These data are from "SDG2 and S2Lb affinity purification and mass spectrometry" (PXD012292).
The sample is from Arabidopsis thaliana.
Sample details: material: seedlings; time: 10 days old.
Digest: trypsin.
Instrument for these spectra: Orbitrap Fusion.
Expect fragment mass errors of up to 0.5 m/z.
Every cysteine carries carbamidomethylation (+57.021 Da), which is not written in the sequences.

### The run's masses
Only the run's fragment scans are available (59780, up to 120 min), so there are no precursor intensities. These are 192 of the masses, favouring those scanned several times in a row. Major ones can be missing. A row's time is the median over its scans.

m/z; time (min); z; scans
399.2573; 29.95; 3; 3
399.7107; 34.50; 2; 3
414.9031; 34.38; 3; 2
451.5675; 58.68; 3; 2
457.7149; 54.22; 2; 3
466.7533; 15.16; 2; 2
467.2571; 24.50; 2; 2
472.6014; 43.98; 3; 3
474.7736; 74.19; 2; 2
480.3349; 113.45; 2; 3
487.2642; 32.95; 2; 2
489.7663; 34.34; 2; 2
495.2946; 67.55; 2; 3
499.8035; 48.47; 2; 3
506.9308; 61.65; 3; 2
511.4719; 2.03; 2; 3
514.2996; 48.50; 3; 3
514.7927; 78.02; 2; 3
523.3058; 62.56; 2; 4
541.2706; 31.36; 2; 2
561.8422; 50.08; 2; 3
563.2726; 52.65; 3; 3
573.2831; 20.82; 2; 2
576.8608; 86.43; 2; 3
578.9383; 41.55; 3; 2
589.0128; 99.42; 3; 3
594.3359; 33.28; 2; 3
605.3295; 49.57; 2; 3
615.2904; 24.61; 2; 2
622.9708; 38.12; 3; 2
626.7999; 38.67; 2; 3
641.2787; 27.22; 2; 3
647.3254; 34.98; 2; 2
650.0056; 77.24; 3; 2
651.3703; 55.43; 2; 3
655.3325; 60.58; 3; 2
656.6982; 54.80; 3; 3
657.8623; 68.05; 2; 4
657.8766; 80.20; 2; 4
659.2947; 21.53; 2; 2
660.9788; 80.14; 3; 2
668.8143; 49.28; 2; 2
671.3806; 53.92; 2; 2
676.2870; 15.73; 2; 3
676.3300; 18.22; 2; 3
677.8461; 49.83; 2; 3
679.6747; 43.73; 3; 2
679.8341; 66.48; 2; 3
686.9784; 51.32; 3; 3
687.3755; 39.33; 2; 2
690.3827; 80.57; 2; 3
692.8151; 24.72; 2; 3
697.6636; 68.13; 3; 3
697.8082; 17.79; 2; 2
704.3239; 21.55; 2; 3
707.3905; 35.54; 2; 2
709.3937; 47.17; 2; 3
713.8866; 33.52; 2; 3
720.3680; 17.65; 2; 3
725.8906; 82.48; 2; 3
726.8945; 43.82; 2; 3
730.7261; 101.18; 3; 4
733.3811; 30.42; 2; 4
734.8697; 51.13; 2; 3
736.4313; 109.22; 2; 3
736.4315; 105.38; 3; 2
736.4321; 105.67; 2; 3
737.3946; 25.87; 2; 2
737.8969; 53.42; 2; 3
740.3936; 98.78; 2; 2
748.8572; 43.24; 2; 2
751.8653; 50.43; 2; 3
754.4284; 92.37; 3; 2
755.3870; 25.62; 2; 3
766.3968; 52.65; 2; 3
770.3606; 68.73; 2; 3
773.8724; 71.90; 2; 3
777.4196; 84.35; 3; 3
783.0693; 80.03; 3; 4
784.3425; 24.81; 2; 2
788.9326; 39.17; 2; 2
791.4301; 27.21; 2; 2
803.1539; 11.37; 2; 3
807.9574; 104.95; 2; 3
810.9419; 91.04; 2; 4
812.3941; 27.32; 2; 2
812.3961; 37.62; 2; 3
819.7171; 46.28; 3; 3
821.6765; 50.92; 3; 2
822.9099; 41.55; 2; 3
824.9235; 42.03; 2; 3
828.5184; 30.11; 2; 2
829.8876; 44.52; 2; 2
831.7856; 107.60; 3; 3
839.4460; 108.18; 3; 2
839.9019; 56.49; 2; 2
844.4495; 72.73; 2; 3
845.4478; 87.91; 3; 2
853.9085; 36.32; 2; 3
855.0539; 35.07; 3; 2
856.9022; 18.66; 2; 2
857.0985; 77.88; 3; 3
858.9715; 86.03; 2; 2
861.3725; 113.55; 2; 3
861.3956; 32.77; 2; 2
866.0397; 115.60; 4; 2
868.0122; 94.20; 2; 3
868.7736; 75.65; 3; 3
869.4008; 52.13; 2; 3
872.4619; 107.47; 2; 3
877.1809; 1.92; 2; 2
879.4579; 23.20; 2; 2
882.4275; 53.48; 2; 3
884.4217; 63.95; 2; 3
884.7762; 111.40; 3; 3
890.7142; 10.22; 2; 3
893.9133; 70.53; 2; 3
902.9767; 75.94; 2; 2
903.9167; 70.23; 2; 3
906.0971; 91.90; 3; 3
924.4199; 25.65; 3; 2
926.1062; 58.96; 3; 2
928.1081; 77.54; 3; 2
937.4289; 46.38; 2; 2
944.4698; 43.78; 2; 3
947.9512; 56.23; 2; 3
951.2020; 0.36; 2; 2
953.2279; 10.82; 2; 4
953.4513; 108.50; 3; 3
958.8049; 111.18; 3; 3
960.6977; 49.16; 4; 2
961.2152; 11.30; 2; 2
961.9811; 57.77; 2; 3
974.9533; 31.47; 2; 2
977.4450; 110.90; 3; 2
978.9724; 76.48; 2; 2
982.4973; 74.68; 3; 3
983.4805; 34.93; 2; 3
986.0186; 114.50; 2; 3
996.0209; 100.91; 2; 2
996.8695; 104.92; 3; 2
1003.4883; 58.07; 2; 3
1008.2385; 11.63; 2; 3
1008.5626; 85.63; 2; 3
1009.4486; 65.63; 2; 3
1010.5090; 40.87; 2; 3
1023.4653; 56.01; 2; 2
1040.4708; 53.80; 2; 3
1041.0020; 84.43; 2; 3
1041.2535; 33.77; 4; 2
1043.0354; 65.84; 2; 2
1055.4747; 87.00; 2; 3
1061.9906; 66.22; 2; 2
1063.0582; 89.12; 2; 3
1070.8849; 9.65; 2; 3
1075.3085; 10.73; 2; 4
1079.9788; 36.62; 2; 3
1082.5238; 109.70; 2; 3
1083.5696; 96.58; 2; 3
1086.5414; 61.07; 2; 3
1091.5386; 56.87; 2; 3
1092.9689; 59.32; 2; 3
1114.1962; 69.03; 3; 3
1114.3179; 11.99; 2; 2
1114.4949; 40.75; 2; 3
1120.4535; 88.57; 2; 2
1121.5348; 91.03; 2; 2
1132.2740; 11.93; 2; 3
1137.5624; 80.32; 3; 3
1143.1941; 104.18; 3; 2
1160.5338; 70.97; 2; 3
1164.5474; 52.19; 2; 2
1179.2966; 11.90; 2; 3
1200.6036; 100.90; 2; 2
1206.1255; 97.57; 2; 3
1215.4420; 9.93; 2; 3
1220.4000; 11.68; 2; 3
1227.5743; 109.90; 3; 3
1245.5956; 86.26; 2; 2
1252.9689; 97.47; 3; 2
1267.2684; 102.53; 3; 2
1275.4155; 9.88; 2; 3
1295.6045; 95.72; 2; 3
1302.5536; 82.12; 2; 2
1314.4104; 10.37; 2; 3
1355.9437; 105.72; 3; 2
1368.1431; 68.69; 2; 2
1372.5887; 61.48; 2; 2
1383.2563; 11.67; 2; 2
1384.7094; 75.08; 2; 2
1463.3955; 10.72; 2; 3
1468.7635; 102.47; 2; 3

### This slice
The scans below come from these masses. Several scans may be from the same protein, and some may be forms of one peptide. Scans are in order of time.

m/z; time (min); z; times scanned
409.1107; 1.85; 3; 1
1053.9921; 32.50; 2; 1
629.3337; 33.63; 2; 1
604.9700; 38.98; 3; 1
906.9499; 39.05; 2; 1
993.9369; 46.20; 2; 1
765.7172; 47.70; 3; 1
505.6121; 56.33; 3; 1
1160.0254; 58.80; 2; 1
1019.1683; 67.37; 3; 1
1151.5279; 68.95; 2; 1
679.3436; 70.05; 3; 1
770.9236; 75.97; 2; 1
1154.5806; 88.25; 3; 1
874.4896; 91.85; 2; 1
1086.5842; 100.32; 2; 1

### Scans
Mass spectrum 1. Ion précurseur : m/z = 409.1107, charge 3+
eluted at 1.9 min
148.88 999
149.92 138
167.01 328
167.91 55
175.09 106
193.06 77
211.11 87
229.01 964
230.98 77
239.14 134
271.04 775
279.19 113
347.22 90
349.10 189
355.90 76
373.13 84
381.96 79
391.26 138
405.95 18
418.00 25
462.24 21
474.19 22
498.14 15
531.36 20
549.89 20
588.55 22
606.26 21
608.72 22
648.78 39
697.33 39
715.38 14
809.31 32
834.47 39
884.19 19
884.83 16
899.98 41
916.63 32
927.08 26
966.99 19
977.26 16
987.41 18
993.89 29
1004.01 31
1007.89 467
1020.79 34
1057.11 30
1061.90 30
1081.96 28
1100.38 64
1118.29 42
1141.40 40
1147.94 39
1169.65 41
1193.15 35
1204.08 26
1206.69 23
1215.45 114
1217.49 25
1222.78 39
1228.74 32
Interpretation: no confident match

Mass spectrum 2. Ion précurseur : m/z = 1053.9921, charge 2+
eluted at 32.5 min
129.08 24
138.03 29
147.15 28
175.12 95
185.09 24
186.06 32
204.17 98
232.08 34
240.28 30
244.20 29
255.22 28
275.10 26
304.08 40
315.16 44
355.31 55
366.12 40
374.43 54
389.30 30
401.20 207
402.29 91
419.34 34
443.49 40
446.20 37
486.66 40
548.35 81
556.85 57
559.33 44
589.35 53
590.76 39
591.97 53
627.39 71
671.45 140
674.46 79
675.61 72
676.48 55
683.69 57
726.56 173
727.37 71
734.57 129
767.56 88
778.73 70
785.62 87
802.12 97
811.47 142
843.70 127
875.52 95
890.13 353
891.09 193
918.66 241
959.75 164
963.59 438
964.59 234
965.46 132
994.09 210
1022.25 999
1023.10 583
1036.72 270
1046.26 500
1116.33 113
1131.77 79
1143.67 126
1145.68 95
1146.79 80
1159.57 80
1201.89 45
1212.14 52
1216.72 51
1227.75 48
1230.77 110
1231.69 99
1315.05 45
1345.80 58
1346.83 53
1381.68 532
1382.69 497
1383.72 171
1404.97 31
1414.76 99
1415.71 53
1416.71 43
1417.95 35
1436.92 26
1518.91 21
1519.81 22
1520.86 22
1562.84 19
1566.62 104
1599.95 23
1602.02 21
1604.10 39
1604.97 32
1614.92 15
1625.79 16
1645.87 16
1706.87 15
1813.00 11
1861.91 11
Interpretation: [Acetyl]-M[Oxidation]EGKEEDVNVGANKFPER
Confidence: probable, 90%
From: Probable aquaporin PIP1-5 (PIP1-5, Q8LAA6)
Fragment ions:
918.66  y(8)+
401.20  y(3)+
959.75  y(17)++
734.57  a(6)+
1230.77  y(11)+
1414.76  b(13)-NH3+
1231.69  y(11)+ 13C
175.12  y(1)+
548.35  y(4)+
1131.77  y(10)+
1345.80  y(12)+
1415.71  b(13)-NH3+ 13C
1346.83  y(12)+ 13C
304.08  y(2)+
1706.87  b(15)+

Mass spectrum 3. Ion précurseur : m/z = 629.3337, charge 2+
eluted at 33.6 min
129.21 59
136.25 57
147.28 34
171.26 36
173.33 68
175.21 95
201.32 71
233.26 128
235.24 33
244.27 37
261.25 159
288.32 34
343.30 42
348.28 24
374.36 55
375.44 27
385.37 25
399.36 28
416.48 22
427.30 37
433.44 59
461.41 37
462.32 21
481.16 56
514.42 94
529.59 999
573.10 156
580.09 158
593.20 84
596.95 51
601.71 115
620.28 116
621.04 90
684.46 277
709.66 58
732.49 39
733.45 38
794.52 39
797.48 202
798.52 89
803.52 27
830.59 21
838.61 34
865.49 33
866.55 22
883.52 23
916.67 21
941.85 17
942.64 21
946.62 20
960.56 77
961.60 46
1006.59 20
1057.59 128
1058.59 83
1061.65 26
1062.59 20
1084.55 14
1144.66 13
Interpretation: LSPYLGLSHDR
Confidence: confident, 99%
From: Protein disulfide-isomerase 5-4 (PDIL5-4, Q9T042)
Fragment ions:
529.59  y(9)++
684.46  y(6)+
797.48  y(7)+
573.10  y(10)++
1057.59  y(9)+
620.28  precursor-H2O++
175.21  y(1)+
514.42  y(4)+
798.52  y(7)+ 13C
1058.59  y(9)+ 13C
960.56  y(8)+
201.32  b(2)+
173.33  a(2)+
433.44  a(4)+
136.25  immonium Y
961.60  y(8)+ 13C
461.41  b(4)+
427.30  y(3)+
399.36  y(7)++
803.52  a(8)+
942.64  y(8)-H2O+
1144.66  y(10)+

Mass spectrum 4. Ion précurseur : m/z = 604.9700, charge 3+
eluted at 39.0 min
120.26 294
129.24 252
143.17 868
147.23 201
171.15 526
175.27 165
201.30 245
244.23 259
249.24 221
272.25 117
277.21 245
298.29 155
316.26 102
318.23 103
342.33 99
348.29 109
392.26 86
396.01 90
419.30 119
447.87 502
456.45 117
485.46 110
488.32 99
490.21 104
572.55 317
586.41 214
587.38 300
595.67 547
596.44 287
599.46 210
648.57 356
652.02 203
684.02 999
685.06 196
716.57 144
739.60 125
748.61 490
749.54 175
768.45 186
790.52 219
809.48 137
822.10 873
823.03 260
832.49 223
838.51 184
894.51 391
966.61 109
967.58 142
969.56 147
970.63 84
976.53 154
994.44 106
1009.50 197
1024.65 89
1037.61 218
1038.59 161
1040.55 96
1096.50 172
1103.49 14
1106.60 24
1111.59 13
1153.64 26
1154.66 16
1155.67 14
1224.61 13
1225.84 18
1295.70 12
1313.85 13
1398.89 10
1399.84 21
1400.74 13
Interpretation: AVFEAAALAHPEM[Oxidation]QSPK
Confidence: confident, 99%
From: Uncharacterized protein T5M16.14 (T5M16.14, Q9CAQ1)
Fragment ions:
684.02  y(13)++
822.10  y(15)++
143.17  a(2)+
595.67  b(12)-H2O++
171.15  b(2)+
748.61  y(14)++
648.57  y(12)++
120.26  immonium F
244.23  y(2)+
129.24  y(1)-H2O+
832.49  y(7)+
147.23  y(1)+
969.56  y(8)+
739.60  y(14)-H2O++
419.30  a(4)+
456.45  y(13)+++
485.46  y(8)++
318.23  b(3)+
1040.55  y(9)+
970.63  y(8)+ 13C
1153.64  y(10)+
1154.66  y(10)+ 13C
1224.61  y(11)+
1295.70  y(12)+

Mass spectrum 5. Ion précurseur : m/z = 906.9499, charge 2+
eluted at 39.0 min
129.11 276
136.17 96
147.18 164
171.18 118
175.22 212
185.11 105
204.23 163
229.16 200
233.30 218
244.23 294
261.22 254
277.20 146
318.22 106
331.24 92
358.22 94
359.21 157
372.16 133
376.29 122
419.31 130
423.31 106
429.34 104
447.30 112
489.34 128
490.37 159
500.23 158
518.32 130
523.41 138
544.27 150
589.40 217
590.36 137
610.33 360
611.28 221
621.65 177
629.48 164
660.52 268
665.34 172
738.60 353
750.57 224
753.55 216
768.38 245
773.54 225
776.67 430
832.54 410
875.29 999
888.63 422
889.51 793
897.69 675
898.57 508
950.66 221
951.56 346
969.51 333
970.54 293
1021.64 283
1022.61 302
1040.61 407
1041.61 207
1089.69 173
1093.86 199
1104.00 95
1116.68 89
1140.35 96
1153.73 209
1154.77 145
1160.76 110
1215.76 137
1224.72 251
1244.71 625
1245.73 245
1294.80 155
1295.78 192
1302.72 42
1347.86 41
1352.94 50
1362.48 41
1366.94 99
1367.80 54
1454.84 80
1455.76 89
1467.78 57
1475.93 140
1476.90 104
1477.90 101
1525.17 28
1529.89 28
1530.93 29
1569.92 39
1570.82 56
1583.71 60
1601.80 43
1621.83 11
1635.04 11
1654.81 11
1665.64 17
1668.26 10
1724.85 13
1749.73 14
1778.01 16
The same neutral mass as scan 4, in a different charge state and at about the same time. Shared peaks include that scan's y(1)+, y(2)+, y(7)+, y(8)+, y(9)+, y(10)+, y(11)+ and y(12)+.
Interpretation: AVFEAAALAHPEM[Oxidation]QSPK
Confidence: confident, 99%
From: Uncharacterized protein T5M16.14 (T5M16.14, Q9CAQ1)
Fragment ions:
897.69  precursor-H2O++
832.54  y(7)+
1040.61  y(9)+
969.51  y(8)+
244.23  y(2)+
129.11  y(1)-H2O+
660.52  b(7)+
1224.72  y(11)+
773.54  b(8)+
589.40  b(6)+
1153.73  y(10)+
1041.61  y(9)+ 13C
1295.78  y(12)+
147.18  y(1)+
490.37  a(5)+
1154.77  y(10)+ 13C
518.32  b(5)+
419.31  a(4)+
171.18  b(2)+
447.30  b(4)+
318.22  b(3)+
429.34  b(4)-H2O+
331.24  y(3)+
1454.84  a(14)+
1569.92  b(15)+
1724.85  y(16)-NH3+

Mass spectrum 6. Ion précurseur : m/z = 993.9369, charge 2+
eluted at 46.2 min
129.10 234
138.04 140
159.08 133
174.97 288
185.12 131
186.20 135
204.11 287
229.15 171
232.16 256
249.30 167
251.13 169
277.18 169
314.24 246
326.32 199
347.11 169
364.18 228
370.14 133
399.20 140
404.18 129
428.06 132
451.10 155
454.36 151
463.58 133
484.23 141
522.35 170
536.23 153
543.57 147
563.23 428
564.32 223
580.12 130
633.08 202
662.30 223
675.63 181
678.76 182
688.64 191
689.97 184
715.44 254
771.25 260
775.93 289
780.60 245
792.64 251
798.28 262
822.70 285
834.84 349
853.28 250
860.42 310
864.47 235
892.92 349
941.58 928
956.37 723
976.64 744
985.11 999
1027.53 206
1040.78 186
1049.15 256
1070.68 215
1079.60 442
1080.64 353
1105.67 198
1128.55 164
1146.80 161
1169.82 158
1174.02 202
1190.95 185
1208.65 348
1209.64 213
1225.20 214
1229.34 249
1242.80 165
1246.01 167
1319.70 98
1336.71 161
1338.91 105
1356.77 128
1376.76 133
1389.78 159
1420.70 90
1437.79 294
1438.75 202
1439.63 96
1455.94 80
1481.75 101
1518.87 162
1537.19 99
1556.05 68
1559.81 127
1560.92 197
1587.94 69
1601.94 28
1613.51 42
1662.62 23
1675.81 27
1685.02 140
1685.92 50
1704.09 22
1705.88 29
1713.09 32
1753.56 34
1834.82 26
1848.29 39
Interpretation: FESWTQETNTTVSEDGR
Confidence: confident, 99%
From: Villin-4 (VLN4, O65570)
Fragment ions:
985.11  precursor-H2O++
1079.60  y(10)+
563.23  y(5)+
1080.64  y(10)+ 13C
1208.65  y(11)+
1437.79  y(13)+
174.97  y(1)+
232.16  y(2)+
864.47  y(8)+
364.18  b(3)+
662.30  y(6)+
1209.64  y(11)+ 13C
1438.75  y(13)+ 13C
522.35  a(4)+
347.11  y(3)+
277.18  b(2)+
249.30  a(2)+
1336.71  y(12)+
159.08  immonium W
1319.70  y(12)-NH3+
1420.70  y(13)-NH3+

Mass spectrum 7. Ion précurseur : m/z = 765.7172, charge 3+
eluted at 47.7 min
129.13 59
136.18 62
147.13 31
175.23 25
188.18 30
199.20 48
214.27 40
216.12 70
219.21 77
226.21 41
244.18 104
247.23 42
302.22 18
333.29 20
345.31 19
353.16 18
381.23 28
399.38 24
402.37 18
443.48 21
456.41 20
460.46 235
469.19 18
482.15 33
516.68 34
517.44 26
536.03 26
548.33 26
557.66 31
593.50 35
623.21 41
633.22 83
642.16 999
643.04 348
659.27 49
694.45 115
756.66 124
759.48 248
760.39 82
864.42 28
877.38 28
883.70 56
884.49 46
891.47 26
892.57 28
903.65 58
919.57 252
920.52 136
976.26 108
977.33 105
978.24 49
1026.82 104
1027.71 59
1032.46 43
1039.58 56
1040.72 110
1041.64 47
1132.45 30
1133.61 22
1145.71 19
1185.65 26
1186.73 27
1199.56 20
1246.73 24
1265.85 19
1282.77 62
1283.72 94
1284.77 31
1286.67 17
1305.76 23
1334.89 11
Interpretation: NTEGQTM[Oxidation]LASTLIPQPHPTSR
Confidence: confident, 99%
From: Golgin candidate 6 (GC6, B0F9L4)
Fragment ions:
919.57  y(8)+
759.48  y(14)++
460.46  y(4)+ or y(8)++
920.52  y(8)+ 13C
694.45  y(6)+
1040.72  y(19)++
976.26  y(18)++
244.18  y(2)-H2O+
216.12  b(2)+
883.70  y(16)++
199.20  b(2)-NH3+
188.18  a(2)+
891.47  b(8)+
175.23  y(1)+
1246.73  y(11)+
1145.71  y(10)+
402.37  b(4)+

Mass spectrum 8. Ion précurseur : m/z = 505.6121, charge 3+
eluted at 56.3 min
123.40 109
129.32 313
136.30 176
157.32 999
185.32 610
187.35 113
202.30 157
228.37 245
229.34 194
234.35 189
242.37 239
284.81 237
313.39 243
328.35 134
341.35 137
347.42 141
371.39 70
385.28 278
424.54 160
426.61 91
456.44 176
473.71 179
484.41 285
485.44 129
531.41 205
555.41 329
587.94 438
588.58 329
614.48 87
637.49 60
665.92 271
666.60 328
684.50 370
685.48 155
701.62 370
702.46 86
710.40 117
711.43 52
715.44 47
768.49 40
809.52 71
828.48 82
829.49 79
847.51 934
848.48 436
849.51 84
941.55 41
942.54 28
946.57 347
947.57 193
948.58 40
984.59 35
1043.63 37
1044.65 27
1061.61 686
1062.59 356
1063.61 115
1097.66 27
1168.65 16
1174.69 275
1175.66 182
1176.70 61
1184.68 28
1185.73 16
Interpretation: LAGVLDVYEAHLSK
Confidence: confident, 99%
From: Glutathione S-transferase F9 (GSTF9, O80852)
Fragment ions:
157.32  a(2)+
847.51  y(7)+
1061.61  y(9)+
185.32  b(2)+
587.94  y(10)++
848.48  y(7)+ 13C
684.50  y(6)+
701.62  y(13)++
1062.59  y(9)+ 13C
946.57  y(8)+
555.41  y(5)+
484.41  y(4)+
1174.69  y(10)+
665.92  y(12)++
242.37  b(3)+
531.41  y(9)++
947.57  y(8)+ 13C
234.35  y(2)+
1175.66  y(10)+ 13C
473.71  y(8)++
136.30  immonium Y
424.54  y(7)++
685.48  y(6)+ 13C
347.42  y(3)+
341.35  b(4)+
637.49  y(11)++
1043.63  y(9)-H2O+
1044.65  y(9)-H2O+ 13C
1168.65  b(11)+

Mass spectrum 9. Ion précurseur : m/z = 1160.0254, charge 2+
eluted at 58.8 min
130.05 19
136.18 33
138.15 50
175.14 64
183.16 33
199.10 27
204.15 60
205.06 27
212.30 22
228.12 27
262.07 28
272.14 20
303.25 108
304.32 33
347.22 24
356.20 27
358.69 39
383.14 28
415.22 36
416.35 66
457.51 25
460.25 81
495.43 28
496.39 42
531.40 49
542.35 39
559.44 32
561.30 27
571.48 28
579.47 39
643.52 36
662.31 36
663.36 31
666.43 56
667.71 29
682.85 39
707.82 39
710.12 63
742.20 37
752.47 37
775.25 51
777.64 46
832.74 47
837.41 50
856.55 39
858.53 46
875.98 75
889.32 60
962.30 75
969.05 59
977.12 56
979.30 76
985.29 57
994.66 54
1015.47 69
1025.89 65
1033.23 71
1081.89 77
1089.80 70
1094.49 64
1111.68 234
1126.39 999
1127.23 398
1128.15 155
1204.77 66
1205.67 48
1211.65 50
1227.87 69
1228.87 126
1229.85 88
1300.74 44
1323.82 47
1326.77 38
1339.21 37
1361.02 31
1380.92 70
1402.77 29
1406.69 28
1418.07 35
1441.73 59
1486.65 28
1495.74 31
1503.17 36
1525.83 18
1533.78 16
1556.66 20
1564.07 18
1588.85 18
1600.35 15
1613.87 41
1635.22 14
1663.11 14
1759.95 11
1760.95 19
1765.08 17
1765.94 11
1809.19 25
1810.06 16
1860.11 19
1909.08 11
Interpretation: GVVGM[Oxidation]VFGDN[Deamidated]QSSNEDSYIQR
Confidence: likely, 65%
Other candidates: GVVGM[Oxidation]VFGDNQSSNEDSYIQR as its M+1 isotope (unlikely, 10%); GVVGM[Oxidation]VFGDNQ[Deamidated]SSNEDSYIQR (unlikely, 5%)
From: Golgin candidate 6 (GC6, B0F9L4), if the peptide is right
Fragment ions (first sequence):
1111.68  y(9)+
303.25  y(2)+
460.25  b(5)+
416.35  y(3)+
175.14  y(1)+
1094.49  y(9)-NH3+
1441.73  y(12)+
666.43  y(5)+
531.40  a(6)+
1613.87  y(14)+
579.47  y(4)+
1326.77  y(11)+
136.18  immonium Y
559.44  b(6)+
1556.66  y(13)+

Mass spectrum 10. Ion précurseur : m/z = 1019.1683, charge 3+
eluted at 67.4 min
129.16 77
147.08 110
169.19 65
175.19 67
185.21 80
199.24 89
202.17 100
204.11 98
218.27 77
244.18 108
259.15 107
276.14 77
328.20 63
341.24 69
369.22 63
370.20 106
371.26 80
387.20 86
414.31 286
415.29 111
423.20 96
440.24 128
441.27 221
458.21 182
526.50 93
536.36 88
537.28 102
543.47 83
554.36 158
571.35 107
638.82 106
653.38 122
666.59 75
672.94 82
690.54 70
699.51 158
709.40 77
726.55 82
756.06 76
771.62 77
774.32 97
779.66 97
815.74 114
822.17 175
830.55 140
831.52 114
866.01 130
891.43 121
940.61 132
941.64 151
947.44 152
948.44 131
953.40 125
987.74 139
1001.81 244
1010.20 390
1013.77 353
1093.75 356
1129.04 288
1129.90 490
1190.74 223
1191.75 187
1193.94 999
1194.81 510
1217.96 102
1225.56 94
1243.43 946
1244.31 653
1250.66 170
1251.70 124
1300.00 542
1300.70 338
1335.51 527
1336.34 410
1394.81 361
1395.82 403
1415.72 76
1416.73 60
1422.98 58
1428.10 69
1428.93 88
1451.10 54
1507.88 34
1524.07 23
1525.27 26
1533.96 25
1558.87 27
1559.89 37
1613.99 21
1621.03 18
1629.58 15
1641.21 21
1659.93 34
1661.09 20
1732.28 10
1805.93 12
Interpretation: SNGQALVEAYEYTAHSSVAHSYYLPVAK
Confidence: confident, 99%
From: Protein disulfide-isomerase 5-4 (PDIL5-4, Q9T042)
Fragment ions:
1193.94  y(21)++
1243.43  y(22)++
1300.00  y(23)++
1335.51  y(24)++
1093.75  y(19)++
1129.04  y(20)++
414.31  y(4)+
441.27  b(5)-NH3+
458.21  b(5)+
554.36  b(6)-NH3+
947.44  y(17)++
940.61  y(8)+
866.01  y(16)++
440.24  b(5)-H2O+
653.38  b(7)-NH3+
815.74  y(15)++
415.29  y(4)+ 13C
147.08  y(1)+
259.15  b(3)+
571.35  b(6)+
370.20  b(4)-NH3+
202.17  b(2)+
387.20  b(4)+
129.16  y(1)-H2O+
218.27  y(2)+
690.54  y(6)+
1428.10  y(26)++
369.22  b(4)-H2O+
1558.87  y(14)+

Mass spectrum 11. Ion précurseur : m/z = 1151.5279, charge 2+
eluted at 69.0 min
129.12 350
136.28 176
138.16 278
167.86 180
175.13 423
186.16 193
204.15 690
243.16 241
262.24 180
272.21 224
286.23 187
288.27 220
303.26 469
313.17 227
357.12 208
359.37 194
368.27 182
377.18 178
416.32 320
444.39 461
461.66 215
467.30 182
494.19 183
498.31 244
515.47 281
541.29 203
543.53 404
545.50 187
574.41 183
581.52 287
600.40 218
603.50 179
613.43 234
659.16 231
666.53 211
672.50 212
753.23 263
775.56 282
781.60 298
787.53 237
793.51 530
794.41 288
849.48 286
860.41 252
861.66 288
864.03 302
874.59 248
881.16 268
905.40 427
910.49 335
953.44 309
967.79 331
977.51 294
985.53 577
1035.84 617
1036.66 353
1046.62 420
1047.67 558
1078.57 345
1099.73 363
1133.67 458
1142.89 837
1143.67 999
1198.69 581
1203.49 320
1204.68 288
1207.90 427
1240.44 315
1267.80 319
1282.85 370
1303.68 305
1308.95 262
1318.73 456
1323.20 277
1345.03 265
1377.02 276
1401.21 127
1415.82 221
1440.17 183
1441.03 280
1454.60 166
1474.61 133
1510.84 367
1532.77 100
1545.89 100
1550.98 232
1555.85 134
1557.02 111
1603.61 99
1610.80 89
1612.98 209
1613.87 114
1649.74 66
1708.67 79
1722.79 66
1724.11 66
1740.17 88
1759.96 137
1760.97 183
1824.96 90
Interpretation: GVVGMVFGDNQSSNEDSYIQR
Confidence: confident, 99%
From: Golgin candidate 6 (GC6, B0F9L4)
Fragment ions:
1142.89  precursor-H2O++
1198.69  y(10)+
303.26  y(2)+
444.39  b(5)+
175.13  y(1)+
543.53  b(6)+
129.12  a(2)+
910.49  y(7)+
416.32  y(3)+
781.60  y(6)+
515.47  a(6)+
313.17  b(4)+
672.50  b(7)-H2O+
666.53  y(5)+
1612.98  y(14)+
286.23  y(2)-NH3+
1760.97  y(15)+ 13C
136.28  immonium Y
1759.96  y(15)+
1555.85  y(13)+
1613.87  y(14)+ 13C
1557.02  y(13)+ 13C
1724.11  b(17)+

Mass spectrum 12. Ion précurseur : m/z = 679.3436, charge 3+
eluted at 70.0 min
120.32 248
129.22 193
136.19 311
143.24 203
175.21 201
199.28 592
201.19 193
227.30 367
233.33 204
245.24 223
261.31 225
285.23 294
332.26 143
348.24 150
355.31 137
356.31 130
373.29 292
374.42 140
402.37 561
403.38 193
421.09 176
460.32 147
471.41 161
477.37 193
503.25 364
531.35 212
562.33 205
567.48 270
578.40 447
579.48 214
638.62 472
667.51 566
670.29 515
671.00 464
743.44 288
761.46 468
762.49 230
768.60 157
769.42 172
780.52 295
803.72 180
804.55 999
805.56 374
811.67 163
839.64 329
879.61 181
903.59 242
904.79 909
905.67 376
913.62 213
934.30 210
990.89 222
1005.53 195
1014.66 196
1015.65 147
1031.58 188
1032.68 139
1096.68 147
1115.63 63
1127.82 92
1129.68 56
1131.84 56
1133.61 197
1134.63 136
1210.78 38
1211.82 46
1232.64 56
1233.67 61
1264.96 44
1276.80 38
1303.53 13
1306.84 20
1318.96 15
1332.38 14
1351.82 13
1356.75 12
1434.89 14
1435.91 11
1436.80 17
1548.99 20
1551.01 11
Interpretation: FHFELSPM[Oxidation]QVLITENSK
Confidence: confident, 99%
From: Protein disulfide-isomerase 5-4 (PDIL5-4, Q9T042)
Fragment ions:
804.55  y(7)+
638.62  y(11)++
761.46  b(6)+
578.40  y(5)+
805.56  y(7)+ 13C
503.25  b(8)++
780.52  b(13)++
285.23  b(2)+
743.44  b(6)-H2O+
567.48  b(9)++
903.59  y(8)+
762.49  b(6)+ 13C
579.48  y(5)+ 13C
143.24  b(2)++
1133.61  b(9)+
1014.66  y(9)-NH3+
1005.53  b(8)+
129.22  y(1)-H2O+
477.37  y(4)+
1031.58  y(9)+
348.24  y(3)+
460.32  y(4)-NH3+
1015.65  y(9)-NH3+ 13C
1032.68  y(9)+ 13C
1134.63  b(9)+ 13C
1115.63  b(9)-H2O+
1232.64  b(10)+

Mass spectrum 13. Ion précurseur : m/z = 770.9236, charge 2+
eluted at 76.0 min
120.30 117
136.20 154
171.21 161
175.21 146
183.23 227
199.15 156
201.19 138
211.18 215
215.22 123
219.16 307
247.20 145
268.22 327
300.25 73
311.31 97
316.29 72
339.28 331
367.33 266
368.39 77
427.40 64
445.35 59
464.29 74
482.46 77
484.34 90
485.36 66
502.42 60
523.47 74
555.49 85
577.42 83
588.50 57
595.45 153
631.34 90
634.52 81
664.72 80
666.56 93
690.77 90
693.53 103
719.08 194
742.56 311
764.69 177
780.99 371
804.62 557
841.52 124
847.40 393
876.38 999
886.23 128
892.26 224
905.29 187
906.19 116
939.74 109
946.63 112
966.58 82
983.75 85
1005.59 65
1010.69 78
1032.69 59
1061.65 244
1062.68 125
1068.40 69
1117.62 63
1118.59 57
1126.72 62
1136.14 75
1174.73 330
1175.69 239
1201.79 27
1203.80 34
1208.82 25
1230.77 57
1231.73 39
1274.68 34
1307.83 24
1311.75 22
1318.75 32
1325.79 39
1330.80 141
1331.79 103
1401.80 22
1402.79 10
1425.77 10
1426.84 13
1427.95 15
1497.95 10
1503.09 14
Relative to scan 8, the neutral mass is about 26.02 Da heavier. The peaks in common include scan 8's y(4)+, y(5)+, y(7)+, y(8)+, y(9)+ and y(10)+. Moved by the same mass: that scan's b(2)+ to 211.18, b(3)+ to 268.22, b(4)+ to 367.33.
Interpretation: [Delta:H(2)C(2)]-LAGVLDVYEAHLSK
Confidence: probable, 85%
From: Glutathione S-transferase F9 (GSTF9, O80852)
Fragment ions:
847.40  y(7)+
339.28  a(4)+
1174.73  y(10)+
268.22  b(3)+
367.33  b(4)+
1061.65  y(9)+
1175.69  y(10)+ 13C
183.23  a(2)+
211.18  b(2)+
136.20  immonium Y
595.45  b(6)+
1330.80  y(12)+
1062.68  y(9)+ 13C
946.63  y(8)+
1331.79  y(12)+ 13C
484.34  y(4)+
555.49  y(5)+
577.42  b(6)-H2O+
368.39  b(4)+ 13C
1307.83  b(12)+
1401.80  y(13)+
1402.79  y(13)+ 13C

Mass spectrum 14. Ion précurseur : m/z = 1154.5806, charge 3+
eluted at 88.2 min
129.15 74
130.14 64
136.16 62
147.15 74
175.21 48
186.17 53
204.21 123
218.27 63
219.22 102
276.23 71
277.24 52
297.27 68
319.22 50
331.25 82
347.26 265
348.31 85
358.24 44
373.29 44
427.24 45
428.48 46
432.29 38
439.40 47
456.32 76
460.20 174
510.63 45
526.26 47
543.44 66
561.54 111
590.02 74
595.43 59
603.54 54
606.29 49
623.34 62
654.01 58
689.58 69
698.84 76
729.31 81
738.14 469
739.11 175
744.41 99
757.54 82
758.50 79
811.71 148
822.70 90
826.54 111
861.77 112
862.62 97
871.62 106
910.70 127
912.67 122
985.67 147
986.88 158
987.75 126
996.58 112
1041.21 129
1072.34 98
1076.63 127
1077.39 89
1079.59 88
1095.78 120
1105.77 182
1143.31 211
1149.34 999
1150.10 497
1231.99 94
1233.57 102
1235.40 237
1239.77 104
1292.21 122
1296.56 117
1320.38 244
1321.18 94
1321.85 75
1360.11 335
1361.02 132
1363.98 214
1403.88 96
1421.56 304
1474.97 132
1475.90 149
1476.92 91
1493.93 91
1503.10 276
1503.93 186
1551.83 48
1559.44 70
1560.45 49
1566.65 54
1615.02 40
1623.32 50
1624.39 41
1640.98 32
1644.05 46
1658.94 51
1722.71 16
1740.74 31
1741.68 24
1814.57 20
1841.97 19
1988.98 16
Interpretation: [Acetyl]-ANNNSNSPTGPHFLFVTFPAQGHINPSLELAK
Confidence: confident, 99%
From: UDP-glycosyltransferase 75D1 (UGT75D1, O23406)
Fragment ions:
738.14  y(14)++
1360.11  y(25)++
460.20  y(4)+
811.71  y(15)++
1474.97  y(14)+
1041.21  y(29)+++
1296.56  b(24)++
561.54  y(10)++
871.62  y(8)+
1239.77  b(23)++
1233.57  b(12)+
744.41  b(7)+
1231.99  y(22)++
757.54  y(7)+
331.25  y(3)+
456.32  b(4)+
590.02  y(11)++
147.15  y(1)+
129.15  y(1)-H2O+
689.58  y(13)++
543.44  b(5)+
218.27  y(2)+
654.01  y(12)++
1551.83  y(29)-H2O++
526.26  b(5)-NH3+
1640.98  b(15)+

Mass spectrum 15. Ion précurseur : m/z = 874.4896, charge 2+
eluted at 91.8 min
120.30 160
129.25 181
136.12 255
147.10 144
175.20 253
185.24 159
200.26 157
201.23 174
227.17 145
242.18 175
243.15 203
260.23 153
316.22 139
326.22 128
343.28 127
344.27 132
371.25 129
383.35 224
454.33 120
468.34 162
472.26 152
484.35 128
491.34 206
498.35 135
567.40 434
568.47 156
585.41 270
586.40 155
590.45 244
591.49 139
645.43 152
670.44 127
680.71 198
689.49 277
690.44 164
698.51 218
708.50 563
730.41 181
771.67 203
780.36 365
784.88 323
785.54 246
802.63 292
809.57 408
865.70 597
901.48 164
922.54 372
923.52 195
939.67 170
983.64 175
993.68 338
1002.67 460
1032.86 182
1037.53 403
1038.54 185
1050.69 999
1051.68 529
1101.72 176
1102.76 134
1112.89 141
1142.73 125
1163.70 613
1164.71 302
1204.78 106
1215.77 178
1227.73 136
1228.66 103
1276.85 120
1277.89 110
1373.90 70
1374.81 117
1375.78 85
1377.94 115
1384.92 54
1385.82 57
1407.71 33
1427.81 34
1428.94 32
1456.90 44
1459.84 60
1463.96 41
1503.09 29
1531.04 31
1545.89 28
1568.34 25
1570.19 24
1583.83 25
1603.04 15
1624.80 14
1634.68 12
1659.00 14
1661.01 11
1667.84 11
Interpretation: GALETLLGALTPIDHAR
Confidence: confident, 99%
From: Golgin candidate 6 (GC6, B0F9L4)
Fragment ions:
1050.69  y(10)+
1163.70  y(11)+
865.70  precursor-H2O++
708.50  y(6)+
1051.68  y(10)+ 13C
567.40  b(6)-H2O+
809.57  y(7)+
922.54  y(8)+
993.68  y(9)+
1164.71  y(11)+ 13C
689.49  y(13)++
585.41  b(6)+
175.20  y(1)+
383.35  y(3)+
698.51  b(7)+
923.52  y(8)+ 13C
129.25  b(2)+
242.18  b(3)+
939.67  b(10)+
568.47  b(6)-H2O+ 13C
472.26  b(5)+
498.35  y(4)+
371.25  b(4)+
670.44  a(7)+
343.28  a(4)+
454.33  b(5)-H2O+
1276.85  y(12)+
1377.94  y(13)+
1277.89  y(12)+ 13C
1503.09  b(15)+
1545.89  a(16)+
1603.04  y(15)-NH3+

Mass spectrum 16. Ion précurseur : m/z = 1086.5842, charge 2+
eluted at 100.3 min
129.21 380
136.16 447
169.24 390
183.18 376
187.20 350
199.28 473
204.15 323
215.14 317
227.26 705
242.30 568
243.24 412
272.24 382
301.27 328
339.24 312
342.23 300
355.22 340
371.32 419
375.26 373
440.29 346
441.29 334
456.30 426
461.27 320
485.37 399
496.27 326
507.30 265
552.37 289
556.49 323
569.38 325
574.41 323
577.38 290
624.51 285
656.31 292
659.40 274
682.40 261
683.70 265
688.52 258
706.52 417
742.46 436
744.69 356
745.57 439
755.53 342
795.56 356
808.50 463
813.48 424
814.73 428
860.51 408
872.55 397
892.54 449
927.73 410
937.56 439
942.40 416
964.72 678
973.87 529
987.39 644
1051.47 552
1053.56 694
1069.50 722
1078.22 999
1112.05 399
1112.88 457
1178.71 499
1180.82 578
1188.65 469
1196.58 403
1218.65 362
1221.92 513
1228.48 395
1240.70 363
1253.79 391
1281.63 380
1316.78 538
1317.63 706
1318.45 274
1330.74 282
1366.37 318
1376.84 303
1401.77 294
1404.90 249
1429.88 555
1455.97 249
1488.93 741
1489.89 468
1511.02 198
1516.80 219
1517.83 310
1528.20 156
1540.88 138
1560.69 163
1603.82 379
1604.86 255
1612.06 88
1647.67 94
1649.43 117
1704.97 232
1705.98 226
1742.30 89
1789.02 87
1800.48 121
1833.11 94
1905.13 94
Interpretation: IILQTSSIQEFVAADYVFK
Confidence: confident, 99%
From: Golgin candidate 6 (GC6, B0F9L4)
Fragment ions:
227.26  b(2)+
1429.88  y(12)+
1316.78  y(11)+
973.87  y(17)++
199.28  a(2)+
1188.65  y(10)+
136.16  immonium Y
742.46  y(6)+
813.48  y(7)+
129.21  y(1)-H2O+
1603.82  y(14)+
375.26  y(3)-H2O+
569.38  b(5)+
556.49  y(4)+
656.31  b(6)+
552.37  b(5)-NH3+
1604.86  y(14)+ 13C
1704.97  y(15)+
1705.98  y(15)+ 13C
1516.80  y(13)+
1833.11  y(16)+

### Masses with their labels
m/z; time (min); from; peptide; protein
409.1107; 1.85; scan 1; unknown; -
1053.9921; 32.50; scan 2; [Acetyl]-M[Oxidation]EGKEEDVNVGANKFPER; PIP1-5
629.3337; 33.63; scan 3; LSPYLGLSHDR; PDIL5-4
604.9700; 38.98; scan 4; AVFEAAALAHPEM[Oxidation]QSPK; T5M16.14
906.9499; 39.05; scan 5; AVFEAAALAHPEM[Oxidation]QSPK; T5M16.14
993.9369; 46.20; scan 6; FESWTQETNTTVSEDGR; VLN4
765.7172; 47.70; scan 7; NTEGQTM[Oxidation]LASTLIPQPHPTSR; GC6
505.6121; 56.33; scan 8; LAGVLDVYEAHLSK; GSTF9
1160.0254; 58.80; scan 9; GVVGM[Oxidation]VFGDN[Deamidated]QSSNEDSYIQR (uncertain); GC6, if the peptide is right
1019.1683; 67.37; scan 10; SNGQALVEAYEYTAHSSVAHSYYLPVAK; PDIL5-4
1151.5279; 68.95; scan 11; GVVGMVFGDNQSSNEDSYIQR; GC6
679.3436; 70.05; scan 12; FHFELSPM[Oxidation]QVLITENSK; PDIL5-4
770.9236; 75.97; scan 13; [Delta:H(2)C(2)]-LAGVLDVYEAHLSK; GSTF9
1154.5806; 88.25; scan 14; [Acetyl]-ANNNSNSPTGPHFLFVTFPAQGHINPSLELAK; UGT75D1
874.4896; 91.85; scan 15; GALETLLGALTPIDHAR; GC6
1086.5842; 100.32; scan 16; IILQTSSIQEFVAADYVFK; GC6

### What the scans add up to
- Scans 3, 10 and 12: 3 peptides of Protein disulfide-isomerase 5-4 (PDIL5-4, Q9T042). These scans cover residues 351-361 and 393-437 of its 480 residues.
- Scans 7, 11, 15 and 16: 4 peptides of Golgin candidate 6 (GC6, B0F9L4). These scans cover residues 9-29, 88-104, 380-398 and 404-424 of its 914 residues. Scan 9 may belong here too.